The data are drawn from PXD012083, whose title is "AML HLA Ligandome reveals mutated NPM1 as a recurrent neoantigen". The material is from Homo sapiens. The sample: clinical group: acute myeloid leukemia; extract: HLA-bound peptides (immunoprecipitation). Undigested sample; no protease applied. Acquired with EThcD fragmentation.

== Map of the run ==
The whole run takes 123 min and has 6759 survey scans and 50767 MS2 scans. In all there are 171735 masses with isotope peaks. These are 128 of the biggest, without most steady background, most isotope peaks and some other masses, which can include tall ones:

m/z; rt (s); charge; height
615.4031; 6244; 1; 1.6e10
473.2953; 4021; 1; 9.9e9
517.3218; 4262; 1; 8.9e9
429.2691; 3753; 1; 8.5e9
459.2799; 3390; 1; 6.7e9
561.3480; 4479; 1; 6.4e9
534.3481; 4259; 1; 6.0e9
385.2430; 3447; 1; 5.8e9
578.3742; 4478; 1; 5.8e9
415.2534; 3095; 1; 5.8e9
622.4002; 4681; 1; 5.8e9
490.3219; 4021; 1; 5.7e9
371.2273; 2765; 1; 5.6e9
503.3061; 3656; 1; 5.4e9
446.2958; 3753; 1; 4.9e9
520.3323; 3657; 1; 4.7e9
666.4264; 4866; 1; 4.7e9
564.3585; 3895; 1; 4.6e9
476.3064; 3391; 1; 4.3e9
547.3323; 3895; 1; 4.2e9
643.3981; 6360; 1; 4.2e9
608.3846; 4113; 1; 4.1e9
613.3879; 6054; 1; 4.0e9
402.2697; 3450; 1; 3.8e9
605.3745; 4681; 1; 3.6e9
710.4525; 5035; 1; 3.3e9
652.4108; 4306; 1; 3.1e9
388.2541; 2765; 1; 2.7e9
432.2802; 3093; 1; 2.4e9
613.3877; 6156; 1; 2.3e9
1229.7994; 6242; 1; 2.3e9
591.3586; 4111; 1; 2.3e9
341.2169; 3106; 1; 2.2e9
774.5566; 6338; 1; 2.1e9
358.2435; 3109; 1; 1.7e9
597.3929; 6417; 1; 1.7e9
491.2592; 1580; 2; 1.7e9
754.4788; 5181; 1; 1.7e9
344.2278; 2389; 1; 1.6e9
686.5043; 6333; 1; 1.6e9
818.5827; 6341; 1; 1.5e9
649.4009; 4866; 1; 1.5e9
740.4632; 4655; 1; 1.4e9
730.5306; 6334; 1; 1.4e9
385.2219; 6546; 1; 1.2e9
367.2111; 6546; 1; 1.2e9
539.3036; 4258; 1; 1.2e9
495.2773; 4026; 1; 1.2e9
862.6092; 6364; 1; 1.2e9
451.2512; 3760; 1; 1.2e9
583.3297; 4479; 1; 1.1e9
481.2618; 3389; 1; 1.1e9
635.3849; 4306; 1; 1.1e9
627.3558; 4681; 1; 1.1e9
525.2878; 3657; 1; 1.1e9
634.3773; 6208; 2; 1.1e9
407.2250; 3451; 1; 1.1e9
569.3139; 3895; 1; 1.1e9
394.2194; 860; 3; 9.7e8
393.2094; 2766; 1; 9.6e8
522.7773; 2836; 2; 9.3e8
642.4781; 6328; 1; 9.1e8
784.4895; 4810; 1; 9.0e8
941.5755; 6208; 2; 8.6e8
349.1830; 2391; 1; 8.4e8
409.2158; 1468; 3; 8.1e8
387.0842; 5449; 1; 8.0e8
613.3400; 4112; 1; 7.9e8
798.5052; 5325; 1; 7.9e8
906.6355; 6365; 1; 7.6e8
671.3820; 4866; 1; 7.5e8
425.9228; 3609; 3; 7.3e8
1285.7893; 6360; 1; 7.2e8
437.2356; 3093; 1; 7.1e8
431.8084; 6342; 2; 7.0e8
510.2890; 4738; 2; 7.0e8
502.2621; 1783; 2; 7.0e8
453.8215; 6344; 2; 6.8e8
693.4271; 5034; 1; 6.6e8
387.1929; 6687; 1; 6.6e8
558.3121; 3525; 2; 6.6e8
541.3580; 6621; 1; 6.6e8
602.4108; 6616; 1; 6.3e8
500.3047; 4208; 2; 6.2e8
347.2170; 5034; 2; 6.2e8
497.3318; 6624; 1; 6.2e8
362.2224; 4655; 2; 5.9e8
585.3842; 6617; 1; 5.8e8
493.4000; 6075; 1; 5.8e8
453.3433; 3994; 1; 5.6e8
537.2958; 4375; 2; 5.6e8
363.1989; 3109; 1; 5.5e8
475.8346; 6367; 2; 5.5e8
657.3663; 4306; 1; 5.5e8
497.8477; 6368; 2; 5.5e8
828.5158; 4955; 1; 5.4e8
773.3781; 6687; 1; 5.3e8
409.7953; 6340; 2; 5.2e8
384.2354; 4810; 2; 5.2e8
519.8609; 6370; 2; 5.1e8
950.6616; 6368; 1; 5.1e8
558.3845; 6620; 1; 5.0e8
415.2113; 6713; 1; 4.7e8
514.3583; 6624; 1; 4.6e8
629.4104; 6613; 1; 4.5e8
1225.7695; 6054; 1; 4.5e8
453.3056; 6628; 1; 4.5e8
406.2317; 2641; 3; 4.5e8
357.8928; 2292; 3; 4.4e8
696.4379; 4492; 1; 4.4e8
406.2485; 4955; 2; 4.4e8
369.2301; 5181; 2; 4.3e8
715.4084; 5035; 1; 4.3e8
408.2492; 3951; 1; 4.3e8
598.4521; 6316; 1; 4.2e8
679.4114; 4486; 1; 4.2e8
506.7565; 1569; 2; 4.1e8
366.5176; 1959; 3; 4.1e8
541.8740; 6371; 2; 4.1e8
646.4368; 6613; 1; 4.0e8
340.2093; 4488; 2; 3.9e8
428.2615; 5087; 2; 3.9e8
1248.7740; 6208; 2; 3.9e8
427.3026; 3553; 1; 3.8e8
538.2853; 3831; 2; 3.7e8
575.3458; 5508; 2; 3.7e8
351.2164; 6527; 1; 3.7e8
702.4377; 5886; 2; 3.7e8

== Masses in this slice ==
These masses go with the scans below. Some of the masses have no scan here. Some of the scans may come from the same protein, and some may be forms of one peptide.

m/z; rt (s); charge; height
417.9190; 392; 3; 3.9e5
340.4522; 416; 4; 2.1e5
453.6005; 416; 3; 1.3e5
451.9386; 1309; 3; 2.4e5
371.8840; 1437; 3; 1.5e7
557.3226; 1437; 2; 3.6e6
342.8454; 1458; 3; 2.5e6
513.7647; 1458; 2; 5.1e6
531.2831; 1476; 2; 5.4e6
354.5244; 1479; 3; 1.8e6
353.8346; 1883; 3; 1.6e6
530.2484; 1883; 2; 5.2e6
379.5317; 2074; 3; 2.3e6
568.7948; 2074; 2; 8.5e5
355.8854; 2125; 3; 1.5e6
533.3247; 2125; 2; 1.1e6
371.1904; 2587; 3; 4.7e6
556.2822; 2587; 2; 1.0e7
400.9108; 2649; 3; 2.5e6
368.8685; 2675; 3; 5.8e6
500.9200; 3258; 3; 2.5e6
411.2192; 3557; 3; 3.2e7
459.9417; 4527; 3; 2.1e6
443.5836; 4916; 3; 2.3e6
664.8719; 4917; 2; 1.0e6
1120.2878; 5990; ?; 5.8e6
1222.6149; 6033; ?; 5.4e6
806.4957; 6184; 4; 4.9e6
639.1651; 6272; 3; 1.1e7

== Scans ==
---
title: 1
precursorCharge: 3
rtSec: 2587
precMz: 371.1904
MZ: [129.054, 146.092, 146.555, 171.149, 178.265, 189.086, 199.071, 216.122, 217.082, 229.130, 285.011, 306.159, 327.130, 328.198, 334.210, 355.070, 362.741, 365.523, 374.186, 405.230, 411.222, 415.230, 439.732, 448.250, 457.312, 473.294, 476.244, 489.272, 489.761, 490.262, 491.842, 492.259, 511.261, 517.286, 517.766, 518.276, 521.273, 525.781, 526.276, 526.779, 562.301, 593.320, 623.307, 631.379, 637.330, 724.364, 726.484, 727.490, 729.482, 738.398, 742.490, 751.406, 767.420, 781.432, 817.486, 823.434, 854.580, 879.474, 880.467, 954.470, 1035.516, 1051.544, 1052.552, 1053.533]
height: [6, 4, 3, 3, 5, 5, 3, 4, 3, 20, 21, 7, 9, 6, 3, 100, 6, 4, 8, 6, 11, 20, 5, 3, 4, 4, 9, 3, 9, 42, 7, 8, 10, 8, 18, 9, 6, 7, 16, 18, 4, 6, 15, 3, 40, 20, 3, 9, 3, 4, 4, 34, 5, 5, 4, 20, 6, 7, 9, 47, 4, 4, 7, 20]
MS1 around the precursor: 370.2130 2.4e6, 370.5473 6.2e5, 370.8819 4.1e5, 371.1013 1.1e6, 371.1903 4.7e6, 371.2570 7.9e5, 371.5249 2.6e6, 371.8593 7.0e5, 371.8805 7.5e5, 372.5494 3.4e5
Putative peptide: DTQKFSVMR [99%]
Peak assignments: 306.159 y2 | 405.230 y3 | 492.259 y4 | 767.420 y6 | 448.250 y7++ | 476.244 z4 | 623.307 z5 | 751.406 z6 | 879.474 z7 | 217.082 b2 | 490.262 c4 | 637.330 c5 | 724.364 c6 | 823.434 c7 | 954.470 c8 | 439.732 y7-NH3++ | 489.761 y8-H2O++ | 880.467 z7+H | 199.071 b2-H2O | 327.130 b3-H2O | 189.086 a2

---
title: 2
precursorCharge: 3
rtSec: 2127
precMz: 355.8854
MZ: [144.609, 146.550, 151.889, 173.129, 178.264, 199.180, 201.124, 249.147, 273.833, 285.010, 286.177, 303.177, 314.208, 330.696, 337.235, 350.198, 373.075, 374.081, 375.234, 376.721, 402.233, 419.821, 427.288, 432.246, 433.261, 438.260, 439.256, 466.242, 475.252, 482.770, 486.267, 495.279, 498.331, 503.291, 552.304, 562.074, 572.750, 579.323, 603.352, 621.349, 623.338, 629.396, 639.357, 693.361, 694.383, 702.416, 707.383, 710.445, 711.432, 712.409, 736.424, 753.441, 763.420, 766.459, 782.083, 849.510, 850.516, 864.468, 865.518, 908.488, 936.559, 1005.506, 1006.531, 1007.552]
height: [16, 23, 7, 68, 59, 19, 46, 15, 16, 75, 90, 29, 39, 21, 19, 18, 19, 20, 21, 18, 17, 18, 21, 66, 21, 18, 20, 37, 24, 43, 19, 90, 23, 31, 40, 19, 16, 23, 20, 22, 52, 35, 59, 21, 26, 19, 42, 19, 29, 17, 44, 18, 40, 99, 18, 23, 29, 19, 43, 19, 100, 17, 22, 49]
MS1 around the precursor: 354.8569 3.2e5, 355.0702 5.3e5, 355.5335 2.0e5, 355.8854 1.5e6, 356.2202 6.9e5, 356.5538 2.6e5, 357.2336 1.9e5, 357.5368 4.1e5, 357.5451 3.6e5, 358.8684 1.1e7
Putative peptide: TVILANHVAK [99%]
Peak assignments: 639.357 y6 | 376.721 y7++ | 865.518 y8 | 433.261 y8++ | 438.260 z4 | 552.304 z5 | 623.338 z6 | 736.424 z7 | 849.510 z8 | 201.124 b2 | 314.208 b3 | 427.288 b4 | 498.331 b5 | 629.396 c6 | 766.459 c7 | 936.559 c9 | 850.516 z8+H | 173.129 a2

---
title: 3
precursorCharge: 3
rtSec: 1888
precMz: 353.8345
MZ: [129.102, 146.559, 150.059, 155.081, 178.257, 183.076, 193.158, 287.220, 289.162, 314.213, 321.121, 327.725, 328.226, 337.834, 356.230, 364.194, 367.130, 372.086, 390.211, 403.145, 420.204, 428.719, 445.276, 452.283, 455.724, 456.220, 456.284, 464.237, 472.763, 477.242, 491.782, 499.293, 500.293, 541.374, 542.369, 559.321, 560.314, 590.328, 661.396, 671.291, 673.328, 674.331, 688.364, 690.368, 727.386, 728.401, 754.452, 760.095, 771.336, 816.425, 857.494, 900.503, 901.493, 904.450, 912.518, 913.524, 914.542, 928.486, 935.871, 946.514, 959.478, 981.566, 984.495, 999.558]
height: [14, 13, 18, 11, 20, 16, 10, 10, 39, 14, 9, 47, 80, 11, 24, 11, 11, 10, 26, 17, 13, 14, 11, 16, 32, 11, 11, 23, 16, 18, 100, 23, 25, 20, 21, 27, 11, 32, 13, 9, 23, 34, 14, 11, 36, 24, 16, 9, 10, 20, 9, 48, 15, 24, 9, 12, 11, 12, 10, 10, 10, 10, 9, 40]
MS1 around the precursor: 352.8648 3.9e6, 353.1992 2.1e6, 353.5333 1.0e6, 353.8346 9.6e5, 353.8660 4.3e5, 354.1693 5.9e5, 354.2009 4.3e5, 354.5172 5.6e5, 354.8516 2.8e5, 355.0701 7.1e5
Putative peptide: DRTSIHEAM [99%]
Peak assignments: 150.059 y1 | 671.291 z6 | 420.204 b7++ | 455.724 b8++ | 289.162 c2 | 390.211 c3 | 477.242 c4 | 590.328 c5 | 727.386 c6 | 364.194 c6++ | 428.719 c7++ | 464.237 c8++

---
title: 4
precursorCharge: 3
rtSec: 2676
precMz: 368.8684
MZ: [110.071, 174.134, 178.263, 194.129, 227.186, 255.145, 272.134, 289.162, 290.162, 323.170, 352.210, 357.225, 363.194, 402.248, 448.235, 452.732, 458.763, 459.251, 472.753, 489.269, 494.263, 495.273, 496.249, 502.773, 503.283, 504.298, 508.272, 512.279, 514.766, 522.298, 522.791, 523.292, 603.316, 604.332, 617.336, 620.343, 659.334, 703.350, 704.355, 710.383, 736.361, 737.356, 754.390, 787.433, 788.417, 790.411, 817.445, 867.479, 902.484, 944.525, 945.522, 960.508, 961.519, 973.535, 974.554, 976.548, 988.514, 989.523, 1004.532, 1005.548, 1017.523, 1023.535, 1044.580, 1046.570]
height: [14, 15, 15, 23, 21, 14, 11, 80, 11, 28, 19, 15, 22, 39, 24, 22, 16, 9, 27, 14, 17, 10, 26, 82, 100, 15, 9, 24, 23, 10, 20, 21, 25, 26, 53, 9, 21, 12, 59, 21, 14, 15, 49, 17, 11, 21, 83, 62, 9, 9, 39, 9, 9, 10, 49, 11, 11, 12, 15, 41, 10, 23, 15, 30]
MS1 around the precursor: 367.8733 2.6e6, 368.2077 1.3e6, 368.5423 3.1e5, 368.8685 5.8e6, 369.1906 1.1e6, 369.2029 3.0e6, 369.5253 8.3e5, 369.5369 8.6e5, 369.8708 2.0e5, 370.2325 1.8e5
Putative peptide: DRITNHIHV [99%]
Peak assignments: 255.145 y2 | 352.210 z3 | 489.269 z4 | 603.316 z5 | 704.355 z6 | 817.445 z7 | 973.535 z8 | 272.134 b2 | 737.356 b6 | 494.263 b8++ | 289.162 c2 | 402.248 c3 | 617.336 c5 | 754.390 c6 | 867.479 c7 | 1004.532 c8 | 502.773 c8++ | 703.350 y6-NH3 | 974.554 z8+H | 357.225 a3 | 363.194 parent-NH3+++ | 110.071 immonium H

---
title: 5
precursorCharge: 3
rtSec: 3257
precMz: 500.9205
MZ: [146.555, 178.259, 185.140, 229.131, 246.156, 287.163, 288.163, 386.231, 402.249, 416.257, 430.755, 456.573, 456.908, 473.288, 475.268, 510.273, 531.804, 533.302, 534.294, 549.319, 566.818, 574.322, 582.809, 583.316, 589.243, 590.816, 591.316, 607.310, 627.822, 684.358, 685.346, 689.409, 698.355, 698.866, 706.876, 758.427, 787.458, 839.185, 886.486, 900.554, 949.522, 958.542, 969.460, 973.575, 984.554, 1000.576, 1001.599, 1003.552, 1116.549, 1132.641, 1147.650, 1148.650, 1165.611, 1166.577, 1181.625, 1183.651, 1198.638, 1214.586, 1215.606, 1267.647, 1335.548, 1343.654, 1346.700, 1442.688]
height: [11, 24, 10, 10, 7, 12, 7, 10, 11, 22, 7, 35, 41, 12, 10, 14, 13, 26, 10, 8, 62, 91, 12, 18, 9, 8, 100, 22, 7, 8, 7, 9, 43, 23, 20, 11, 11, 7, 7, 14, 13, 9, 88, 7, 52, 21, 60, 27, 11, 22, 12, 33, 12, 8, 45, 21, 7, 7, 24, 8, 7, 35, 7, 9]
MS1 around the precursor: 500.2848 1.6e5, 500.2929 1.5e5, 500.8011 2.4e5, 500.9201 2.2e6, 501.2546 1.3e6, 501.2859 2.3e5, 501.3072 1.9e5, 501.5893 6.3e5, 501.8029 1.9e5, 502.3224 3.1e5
Putative peptide: YCAYPTPRFNLR [50%]; alternatively another sequence or form [50%]
Peak assignments: 402.249 y3 | 549.319 y4 | 1000.576 y8 | 386.231 z3 | 533.302 z4 | 689.409 z5 | 984.554 z8 | 574.322 z9++ | 969.460 c8 | 1116.549 c9 | 1343.654 c11 | 886.486 y7-NH3 | 787.458 z6+H

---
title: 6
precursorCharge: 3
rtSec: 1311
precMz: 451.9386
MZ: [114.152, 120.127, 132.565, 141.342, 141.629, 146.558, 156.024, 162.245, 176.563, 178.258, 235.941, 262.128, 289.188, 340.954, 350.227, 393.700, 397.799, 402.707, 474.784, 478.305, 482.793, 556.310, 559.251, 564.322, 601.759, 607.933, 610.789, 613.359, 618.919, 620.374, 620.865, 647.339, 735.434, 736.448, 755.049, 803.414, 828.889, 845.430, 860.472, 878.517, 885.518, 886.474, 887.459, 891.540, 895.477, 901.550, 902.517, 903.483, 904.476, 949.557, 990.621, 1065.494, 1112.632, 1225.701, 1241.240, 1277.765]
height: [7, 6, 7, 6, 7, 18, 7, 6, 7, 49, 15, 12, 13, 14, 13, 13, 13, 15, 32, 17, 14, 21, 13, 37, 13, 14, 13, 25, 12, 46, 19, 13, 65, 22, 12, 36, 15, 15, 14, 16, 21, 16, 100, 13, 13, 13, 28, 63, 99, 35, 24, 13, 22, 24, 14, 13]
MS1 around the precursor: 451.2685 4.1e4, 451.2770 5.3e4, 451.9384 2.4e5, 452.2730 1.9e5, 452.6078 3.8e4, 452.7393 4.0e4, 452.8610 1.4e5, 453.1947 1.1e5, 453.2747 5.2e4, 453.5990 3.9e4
Putative peptide: IIYAKERVHPK [99%]
Peak assignments: 482.793 y8++ | 564.322 y9++ | 620.865 y10++ | 620.374 z5 | 474.784 z8++ | 556.310 z9++ | 478.305 c4 | 735.434 c6 | 891.540 c7 | 990.621 c8 | 949.557 z8+H | 1112.632 z9+H

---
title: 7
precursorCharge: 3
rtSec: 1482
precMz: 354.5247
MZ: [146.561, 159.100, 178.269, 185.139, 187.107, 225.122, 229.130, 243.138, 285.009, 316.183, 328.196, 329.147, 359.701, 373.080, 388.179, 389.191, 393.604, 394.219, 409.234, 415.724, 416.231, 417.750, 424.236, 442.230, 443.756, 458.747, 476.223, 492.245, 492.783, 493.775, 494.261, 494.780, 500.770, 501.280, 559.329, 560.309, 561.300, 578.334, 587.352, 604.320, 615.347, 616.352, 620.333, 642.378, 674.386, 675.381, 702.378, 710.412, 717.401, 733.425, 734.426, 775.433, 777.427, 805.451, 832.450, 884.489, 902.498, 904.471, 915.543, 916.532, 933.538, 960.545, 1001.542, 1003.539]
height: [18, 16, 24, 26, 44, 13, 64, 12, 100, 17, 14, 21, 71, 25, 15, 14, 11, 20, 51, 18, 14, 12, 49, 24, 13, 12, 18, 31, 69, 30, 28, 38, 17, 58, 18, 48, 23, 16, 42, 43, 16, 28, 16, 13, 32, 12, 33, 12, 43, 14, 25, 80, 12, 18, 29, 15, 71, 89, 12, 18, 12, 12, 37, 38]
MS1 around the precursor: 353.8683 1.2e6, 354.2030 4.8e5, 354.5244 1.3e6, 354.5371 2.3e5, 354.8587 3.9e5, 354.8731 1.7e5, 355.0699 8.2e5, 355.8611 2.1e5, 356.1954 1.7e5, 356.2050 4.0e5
Putative peptide: DVNIKSTER [99%]
Peak assignments: 492.245 y4 | 620.333 y5 | 733.425 y6 | 424.236 y7++ | 316.183 y8+++ | 159.100 z1 | 389.191 z3 | 476.223 z4 | 604.320 z5 | 717.401 z6 | 416.231 z7++ | 329.147 b3 | 442.230 b4 | 587.352 c5 | 674.386 c6 | 775.433 c7 | 904.471 c8 | 388.179 y3-NH3 | 415.724 y7-NH3++ | 832.450 z7+H | 187.107 a2

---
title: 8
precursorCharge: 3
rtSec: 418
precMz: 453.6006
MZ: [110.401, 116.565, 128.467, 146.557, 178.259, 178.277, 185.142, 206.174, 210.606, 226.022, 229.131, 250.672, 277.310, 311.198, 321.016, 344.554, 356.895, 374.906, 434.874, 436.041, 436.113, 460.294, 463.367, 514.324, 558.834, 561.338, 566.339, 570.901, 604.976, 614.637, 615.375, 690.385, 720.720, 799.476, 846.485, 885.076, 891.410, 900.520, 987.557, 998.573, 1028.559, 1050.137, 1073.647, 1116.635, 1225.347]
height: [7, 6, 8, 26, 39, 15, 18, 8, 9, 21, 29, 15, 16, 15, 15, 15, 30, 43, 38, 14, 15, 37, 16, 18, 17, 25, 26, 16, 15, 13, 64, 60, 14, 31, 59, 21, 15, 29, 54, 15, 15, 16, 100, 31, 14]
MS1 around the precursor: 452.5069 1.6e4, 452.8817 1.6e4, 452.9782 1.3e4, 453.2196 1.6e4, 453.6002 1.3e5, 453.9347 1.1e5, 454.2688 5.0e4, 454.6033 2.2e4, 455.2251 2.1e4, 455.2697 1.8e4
Putative peptide: NIKSTERKVRQ [99%]
Peak assignments: 566.339 y9++ | 514.324 z4 | 799.476 z6 | 900.520 z7 | 987.557 z8 | 460.294 c4 | 561.338 c5 | 690.385 c6 | 846.485 c7 | 1073.647 c9 | 615.375 c10++

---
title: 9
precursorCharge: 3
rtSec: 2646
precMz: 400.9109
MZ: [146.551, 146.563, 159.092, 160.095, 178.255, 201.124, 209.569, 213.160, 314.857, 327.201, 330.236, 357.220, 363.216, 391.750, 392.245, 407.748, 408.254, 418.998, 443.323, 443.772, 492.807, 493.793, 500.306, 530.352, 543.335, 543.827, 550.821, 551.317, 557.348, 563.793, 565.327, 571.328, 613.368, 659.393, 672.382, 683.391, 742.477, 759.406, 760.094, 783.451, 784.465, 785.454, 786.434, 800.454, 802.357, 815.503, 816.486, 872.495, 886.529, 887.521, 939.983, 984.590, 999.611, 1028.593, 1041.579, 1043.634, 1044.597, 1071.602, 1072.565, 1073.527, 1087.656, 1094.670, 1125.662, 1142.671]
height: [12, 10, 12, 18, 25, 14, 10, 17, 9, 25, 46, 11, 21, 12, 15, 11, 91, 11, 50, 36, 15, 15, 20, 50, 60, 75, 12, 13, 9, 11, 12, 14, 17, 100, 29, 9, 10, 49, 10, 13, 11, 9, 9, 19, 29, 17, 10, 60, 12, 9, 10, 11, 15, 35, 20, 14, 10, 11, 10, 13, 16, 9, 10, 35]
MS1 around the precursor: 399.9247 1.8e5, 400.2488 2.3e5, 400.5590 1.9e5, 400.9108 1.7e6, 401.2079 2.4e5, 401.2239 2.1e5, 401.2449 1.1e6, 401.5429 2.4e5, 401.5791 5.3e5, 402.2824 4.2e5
Putative peptide: RRLSERALSL [99%]
Peak assignments: 1044.597 y9 | 543.335 z5 | 672.382 z6 | 759.406 z7 | 872.495 z8 | 1028.593 z9 | 330.236 c2 | 443.323 c3 | 530.352 c4 | 659.393 c5 | 815.503 c6 | 408.254 c6++ | 886.529 c7 | 443.772 c7++ | 999.611 c8 | 500.306 c8++ | 543.827 c9++ | 201.124 y2-H2O

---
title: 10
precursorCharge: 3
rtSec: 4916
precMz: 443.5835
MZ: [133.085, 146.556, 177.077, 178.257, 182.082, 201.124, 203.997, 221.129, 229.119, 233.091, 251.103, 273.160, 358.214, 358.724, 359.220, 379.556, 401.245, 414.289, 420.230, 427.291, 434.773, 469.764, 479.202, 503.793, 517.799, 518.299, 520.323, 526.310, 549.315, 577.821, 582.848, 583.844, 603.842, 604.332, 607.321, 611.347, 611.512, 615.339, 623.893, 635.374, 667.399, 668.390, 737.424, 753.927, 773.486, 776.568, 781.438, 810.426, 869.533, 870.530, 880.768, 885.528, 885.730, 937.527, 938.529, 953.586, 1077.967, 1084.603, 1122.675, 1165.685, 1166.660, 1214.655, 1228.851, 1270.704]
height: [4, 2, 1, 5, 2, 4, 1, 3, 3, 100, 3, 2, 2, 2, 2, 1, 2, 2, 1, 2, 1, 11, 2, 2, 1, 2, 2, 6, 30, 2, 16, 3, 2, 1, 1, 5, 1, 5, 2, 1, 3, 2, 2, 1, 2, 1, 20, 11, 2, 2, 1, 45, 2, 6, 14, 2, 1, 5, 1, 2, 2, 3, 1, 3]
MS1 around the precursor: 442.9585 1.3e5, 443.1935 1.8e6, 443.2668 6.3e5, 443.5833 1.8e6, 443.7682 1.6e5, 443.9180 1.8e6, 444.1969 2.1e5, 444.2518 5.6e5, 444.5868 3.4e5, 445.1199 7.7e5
Putative peptide: VEFRNFKIIY [99%]
Peak assignments: 182.082 y1 | 615.339 y9++ | 520.323 z4 | 667.399 z5 | 781.438 z6 | 937.527 z7 | 1084.603 z8 | 607.321 z9++ | 229.119 b2 | 517.799 b8++ | 549.315 c4 | 810.426 c6 | 938.529 c7 | 469.764 c7++ | 526.310 c8++ | 582.848 c9++ | 1214.655 z9+H | 201.124 a2 | 518.299 b8++ isotope

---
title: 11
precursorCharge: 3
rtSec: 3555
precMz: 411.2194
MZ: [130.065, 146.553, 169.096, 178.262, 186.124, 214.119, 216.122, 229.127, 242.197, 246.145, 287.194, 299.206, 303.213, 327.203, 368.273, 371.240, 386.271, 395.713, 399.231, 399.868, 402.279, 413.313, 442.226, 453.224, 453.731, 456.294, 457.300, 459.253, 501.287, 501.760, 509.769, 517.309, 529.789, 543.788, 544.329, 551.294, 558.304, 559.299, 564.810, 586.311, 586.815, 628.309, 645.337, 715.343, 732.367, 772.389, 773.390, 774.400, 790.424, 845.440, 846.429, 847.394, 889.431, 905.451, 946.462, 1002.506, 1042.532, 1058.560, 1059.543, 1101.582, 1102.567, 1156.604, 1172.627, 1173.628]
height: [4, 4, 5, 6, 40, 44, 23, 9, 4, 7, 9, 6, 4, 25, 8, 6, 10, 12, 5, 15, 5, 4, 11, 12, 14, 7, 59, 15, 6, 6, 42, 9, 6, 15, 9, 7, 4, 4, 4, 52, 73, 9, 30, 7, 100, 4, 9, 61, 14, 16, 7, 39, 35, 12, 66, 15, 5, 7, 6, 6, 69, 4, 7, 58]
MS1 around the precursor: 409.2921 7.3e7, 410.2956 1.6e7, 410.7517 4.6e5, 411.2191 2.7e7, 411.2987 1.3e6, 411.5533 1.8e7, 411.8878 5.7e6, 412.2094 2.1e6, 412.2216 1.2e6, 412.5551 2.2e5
Putative peptide: no reliable match

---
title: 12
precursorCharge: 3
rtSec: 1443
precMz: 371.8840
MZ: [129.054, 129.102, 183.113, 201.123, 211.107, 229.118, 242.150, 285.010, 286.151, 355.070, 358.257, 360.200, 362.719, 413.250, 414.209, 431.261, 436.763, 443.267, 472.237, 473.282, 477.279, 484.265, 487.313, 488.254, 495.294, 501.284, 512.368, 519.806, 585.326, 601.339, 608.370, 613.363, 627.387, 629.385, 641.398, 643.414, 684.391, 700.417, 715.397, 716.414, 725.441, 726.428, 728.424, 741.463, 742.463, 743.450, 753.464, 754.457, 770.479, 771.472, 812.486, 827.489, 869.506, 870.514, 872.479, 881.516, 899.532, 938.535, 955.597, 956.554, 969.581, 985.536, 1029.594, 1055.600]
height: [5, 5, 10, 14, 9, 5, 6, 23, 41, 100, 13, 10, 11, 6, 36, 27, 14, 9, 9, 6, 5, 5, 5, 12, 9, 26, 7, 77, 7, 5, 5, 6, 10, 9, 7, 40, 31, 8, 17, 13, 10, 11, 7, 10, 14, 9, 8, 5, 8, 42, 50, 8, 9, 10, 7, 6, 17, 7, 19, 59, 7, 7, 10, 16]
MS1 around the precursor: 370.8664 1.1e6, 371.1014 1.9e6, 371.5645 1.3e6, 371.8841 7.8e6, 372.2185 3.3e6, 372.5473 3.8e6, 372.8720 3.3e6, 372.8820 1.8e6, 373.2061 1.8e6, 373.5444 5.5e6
Putative peptide: EVGKVIQQGR [99%]
Peak assignments: 360.200 y3 | 488.254 y4 | 601.339 y5 | 700.417 y6 | 443.267 y8++ | 472.237 z4 | 585.326 z5 | 684.391 z6 | 812.486 z7 | 869.506 z8 | 229.118 b2 | 431.261 c4 | 643.414 c6 | 771.472 c7 | 899.532 c8 | 956.554 c9 | 870.514 z8+H | 969.581 z9+H | 211.107 b2-H2O | 495.294 b5-H2O | 201.123 a2

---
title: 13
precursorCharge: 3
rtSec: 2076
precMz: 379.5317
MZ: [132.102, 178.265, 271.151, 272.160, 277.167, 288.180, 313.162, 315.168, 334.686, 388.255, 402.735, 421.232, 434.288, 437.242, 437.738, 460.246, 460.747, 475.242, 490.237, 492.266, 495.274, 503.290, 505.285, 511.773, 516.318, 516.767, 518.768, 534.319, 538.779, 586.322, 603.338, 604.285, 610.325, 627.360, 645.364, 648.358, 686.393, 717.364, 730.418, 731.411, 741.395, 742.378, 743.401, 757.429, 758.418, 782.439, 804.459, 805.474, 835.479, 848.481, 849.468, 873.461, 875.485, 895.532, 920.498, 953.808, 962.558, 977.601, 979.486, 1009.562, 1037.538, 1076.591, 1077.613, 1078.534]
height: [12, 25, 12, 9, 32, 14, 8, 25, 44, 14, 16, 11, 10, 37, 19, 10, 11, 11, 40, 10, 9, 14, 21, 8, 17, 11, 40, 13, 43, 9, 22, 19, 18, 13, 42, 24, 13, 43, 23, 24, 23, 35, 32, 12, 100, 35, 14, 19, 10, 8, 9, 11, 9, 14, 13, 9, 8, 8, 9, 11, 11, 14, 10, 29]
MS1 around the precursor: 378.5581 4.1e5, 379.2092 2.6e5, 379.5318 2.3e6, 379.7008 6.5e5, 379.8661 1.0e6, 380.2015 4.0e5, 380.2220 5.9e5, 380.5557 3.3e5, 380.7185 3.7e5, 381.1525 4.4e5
Putative peptide: NSDRNIRYV [99%]
Peak assignments: 511.773 y8++ | 421.232 z3 | 534.319 z4 | 648.358 z5 | 804.459 z6 | 402.735 z6++ | 460.246 z7++ | 490.237 c4 | 604.285 c5 | 717.364 c6 | 873.461 c7 | 437.242 c7++ | 518.768 c8++ | 805.474 z6+H | 920.498 z7+H | 460.747 z7++ isotope

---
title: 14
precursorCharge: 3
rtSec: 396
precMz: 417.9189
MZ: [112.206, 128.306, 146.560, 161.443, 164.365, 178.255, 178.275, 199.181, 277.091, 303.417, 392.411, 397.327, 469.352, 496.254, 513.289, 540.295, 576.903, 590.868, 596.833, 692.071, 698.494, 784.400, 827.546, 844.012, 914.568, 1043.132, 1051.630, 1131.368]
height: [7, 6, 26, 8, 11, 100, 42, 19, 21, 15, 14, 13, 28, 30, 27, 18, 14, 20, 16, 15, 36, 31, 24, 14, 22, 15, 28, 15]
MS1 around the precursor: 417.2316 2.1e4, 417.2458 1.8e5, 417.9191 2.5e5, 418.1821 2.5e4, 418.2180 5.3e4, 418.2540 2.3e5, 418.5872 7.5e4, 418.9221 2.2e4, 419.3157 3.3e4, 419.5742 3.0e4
Putative peptide: LLPKKTESHKA [99%]
Peak assignments: 513.289 y9++ | 784.400 z7 | 469.352 c4 | 698.494 c6 | 827.546 c7 | 914.568 c8 | 1051.630 c9 | 199.181 a2

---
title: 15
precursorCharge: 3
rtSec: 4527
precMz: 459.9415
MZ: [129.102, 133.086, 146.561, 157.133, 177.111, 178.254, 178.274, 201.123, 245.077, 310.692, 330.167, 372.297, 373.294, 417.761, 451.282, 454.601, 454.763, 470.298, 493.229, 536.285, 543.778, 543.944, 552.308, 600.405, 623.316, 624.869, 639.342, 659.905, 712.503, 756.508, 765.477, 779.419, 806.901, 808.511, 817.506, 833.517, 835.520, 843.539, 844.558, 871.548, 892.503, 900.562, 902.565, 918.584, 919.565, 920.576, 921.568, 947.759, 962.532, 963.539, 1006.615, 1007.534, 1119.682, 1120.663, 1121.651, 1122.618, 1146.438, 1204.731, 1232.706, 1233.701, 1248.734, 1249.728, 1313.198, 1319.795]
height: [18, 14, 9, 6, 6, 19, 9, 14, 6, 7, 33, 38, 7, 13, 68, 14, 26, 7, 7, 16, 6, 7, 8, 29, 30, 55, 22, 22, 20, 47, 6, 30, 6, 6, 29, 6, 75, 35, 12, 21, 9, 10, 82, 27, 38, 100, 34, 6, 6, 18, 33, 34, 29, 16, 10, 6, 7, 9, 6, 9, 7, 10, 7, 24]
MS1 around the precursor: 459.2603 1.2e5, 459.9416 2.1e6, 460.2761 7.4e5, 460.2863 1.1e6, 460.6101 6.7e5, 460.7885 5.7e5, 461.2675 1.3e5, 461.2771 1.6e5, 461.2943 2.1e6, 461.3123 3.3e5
Putative peptide: KLLDIRSYLEK [99%]
Peak assignments: 552.308 y4 | 639.342 y5 | 454.763 y7++ | 1249.728 y10 | 536.285 z4 | 623.316 z5 | 779.419 z6 | 892.503 z7 | 1007.534 z8 | 1233.701 z10 | 470.298 b4 | 372.297 c3 | 600.405 c5 | 756.508 c6 | 843.539 c7 | 1006.615 c8 | 1119.682 c9 | 1248.734 c10 | 624.869 c10++ | 129.102 y1-H2O | 1232.706 y10-NH3 | 808.511 b7-H2O | 493.229 SYLE internal

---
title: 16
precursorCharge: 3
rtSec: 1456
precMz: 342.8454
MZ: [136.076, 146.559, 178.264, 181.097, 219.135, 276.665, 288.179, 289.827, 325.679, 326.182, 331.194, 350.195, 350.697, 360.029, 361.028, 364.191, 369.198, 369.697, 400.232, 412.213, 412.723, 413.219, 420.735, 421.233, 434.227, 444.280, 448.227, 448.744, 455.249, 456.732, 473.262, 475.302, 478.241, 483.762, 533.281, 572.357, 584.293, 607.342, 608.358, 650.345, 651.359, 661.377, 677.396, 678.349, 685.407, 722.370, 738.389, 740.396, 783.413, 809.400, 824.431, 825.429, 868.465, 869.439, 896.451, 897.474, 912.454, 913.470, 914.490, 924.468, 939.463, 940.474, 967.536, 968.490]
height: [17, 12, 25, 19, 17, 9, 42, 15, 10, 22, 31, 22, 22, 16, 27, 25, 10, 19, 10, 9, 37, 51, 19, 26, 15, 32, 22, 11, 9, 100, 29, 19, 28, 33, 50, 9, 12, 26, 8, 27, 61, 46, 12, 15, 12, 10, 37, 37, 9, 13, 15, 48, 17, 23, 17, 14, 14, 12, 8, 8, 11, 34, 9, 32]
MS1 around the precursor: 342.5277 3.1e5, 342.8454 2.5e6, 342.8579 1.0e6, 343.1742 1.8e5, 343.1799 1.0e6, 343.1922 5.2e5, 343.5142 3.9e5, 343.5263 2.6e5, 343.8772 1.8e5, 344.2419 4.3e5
Putative peptide: ADYKRSSSL [99%]
Peak assignments: 219.135 y2 | 677.396 y6 | 420.735 y7++ | 478.241 y8++ | 533.281 z5 | 661.377 z6 | 331.194 z6++ | 824.431 z7 | 412.723 z7++ | 939.463 z8 | 651.359 c5 | 326.182 c5++ | 738.389 c6 | 369.697 c6++ | 825.429 c7 | 413.219 c7++ | 912.454 c8 | 456.732 c8++ | 940.474 z8+H | 136.076 immonium Y

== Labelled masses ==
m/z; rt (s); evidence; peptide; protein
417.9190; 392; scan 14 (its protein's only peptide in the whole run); LLPKKTESHKA; H2AC20 (rests on one peptide)
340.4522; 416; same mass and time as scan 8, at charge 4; NIKSTERKVRQ; SNAP29
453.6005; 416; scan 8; NIKSTERKVRQ; SNAP29
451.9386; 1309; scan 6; IIYAKERVHPK; MCM2
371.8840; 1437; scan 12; EVGKVIQQGR; EDF1
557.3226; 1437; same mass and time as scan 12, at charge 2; EVGKVIQQGR; EDF1
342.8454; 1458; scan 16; ADYKRSSSL; DOCK8
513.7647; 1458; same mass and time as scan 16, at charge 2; ADYKRSSSL; DOCK8
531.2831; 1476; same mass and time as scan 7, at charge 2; DVNIKSTER; SNAP29
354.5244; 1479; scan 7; DVNIKSTER; SNAP29
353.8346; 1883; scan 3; DRTSIHEAM; MCM2 (or a close relative)
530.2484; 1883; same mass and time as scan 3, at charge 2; DRTSIHEAM; MCM2 (or a close relative)
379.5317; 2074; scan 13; NSDRNIRYV; AP1G2
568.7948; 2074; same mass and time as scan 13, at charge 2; NSDRNIRYV; AP1G2
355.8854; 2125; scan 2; TVILANHVAK; MCM2
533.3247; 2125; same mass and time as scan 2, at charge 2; TVILANHVAK; MCM2
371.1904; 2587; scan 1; DTQKFSVMR; MCM2
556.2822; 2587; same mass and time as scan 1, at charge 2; DTQKFSVMR; MCM2
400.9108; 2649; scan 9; RRLSERALSL; DOCK8
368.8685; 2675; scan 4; DRITNHIHV; MCM2
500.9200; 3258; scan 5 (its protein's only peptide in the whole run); YCAYPTPRFNLR (uncertain); WSCD1, if the peptide is right (rests on one peptide)
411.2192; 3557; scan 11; unknown; -
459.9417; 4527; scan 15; KLLDIRSYLEK; PSMD7
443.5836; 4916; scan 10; VEFRNFKIIY; AP2S1
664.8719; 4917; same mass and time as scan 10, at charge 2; VEFRNFKIIY; AP2S1
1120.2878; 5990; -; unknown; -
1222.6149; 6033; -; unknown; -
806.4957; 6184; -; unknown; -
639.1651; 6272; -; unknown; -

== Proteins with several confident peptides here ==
- Scans 1, 2, 3, 4 and 6: 5 peptides of DNA replication licensing factor MCM2 (MCM2, P49736). These scans cover residues 275-283, 437-446, 596-604, 724-734 and 804-812 of its 904 residues. 1 of the peptides could also come from a close relative.
- Scans 7 and 8: 2 peptides of Synaptosomal-associated protein 29 (SNAP29, O95721). These scans cover residues 245-257 of its 258 residues.
- Scans 9 and 16: 2 peptides of Dedicator of cytokinesis protein 8 (DOCK8, Q8NF50). These scans cover residues 443-452 and 489-497 of its 2099 residues.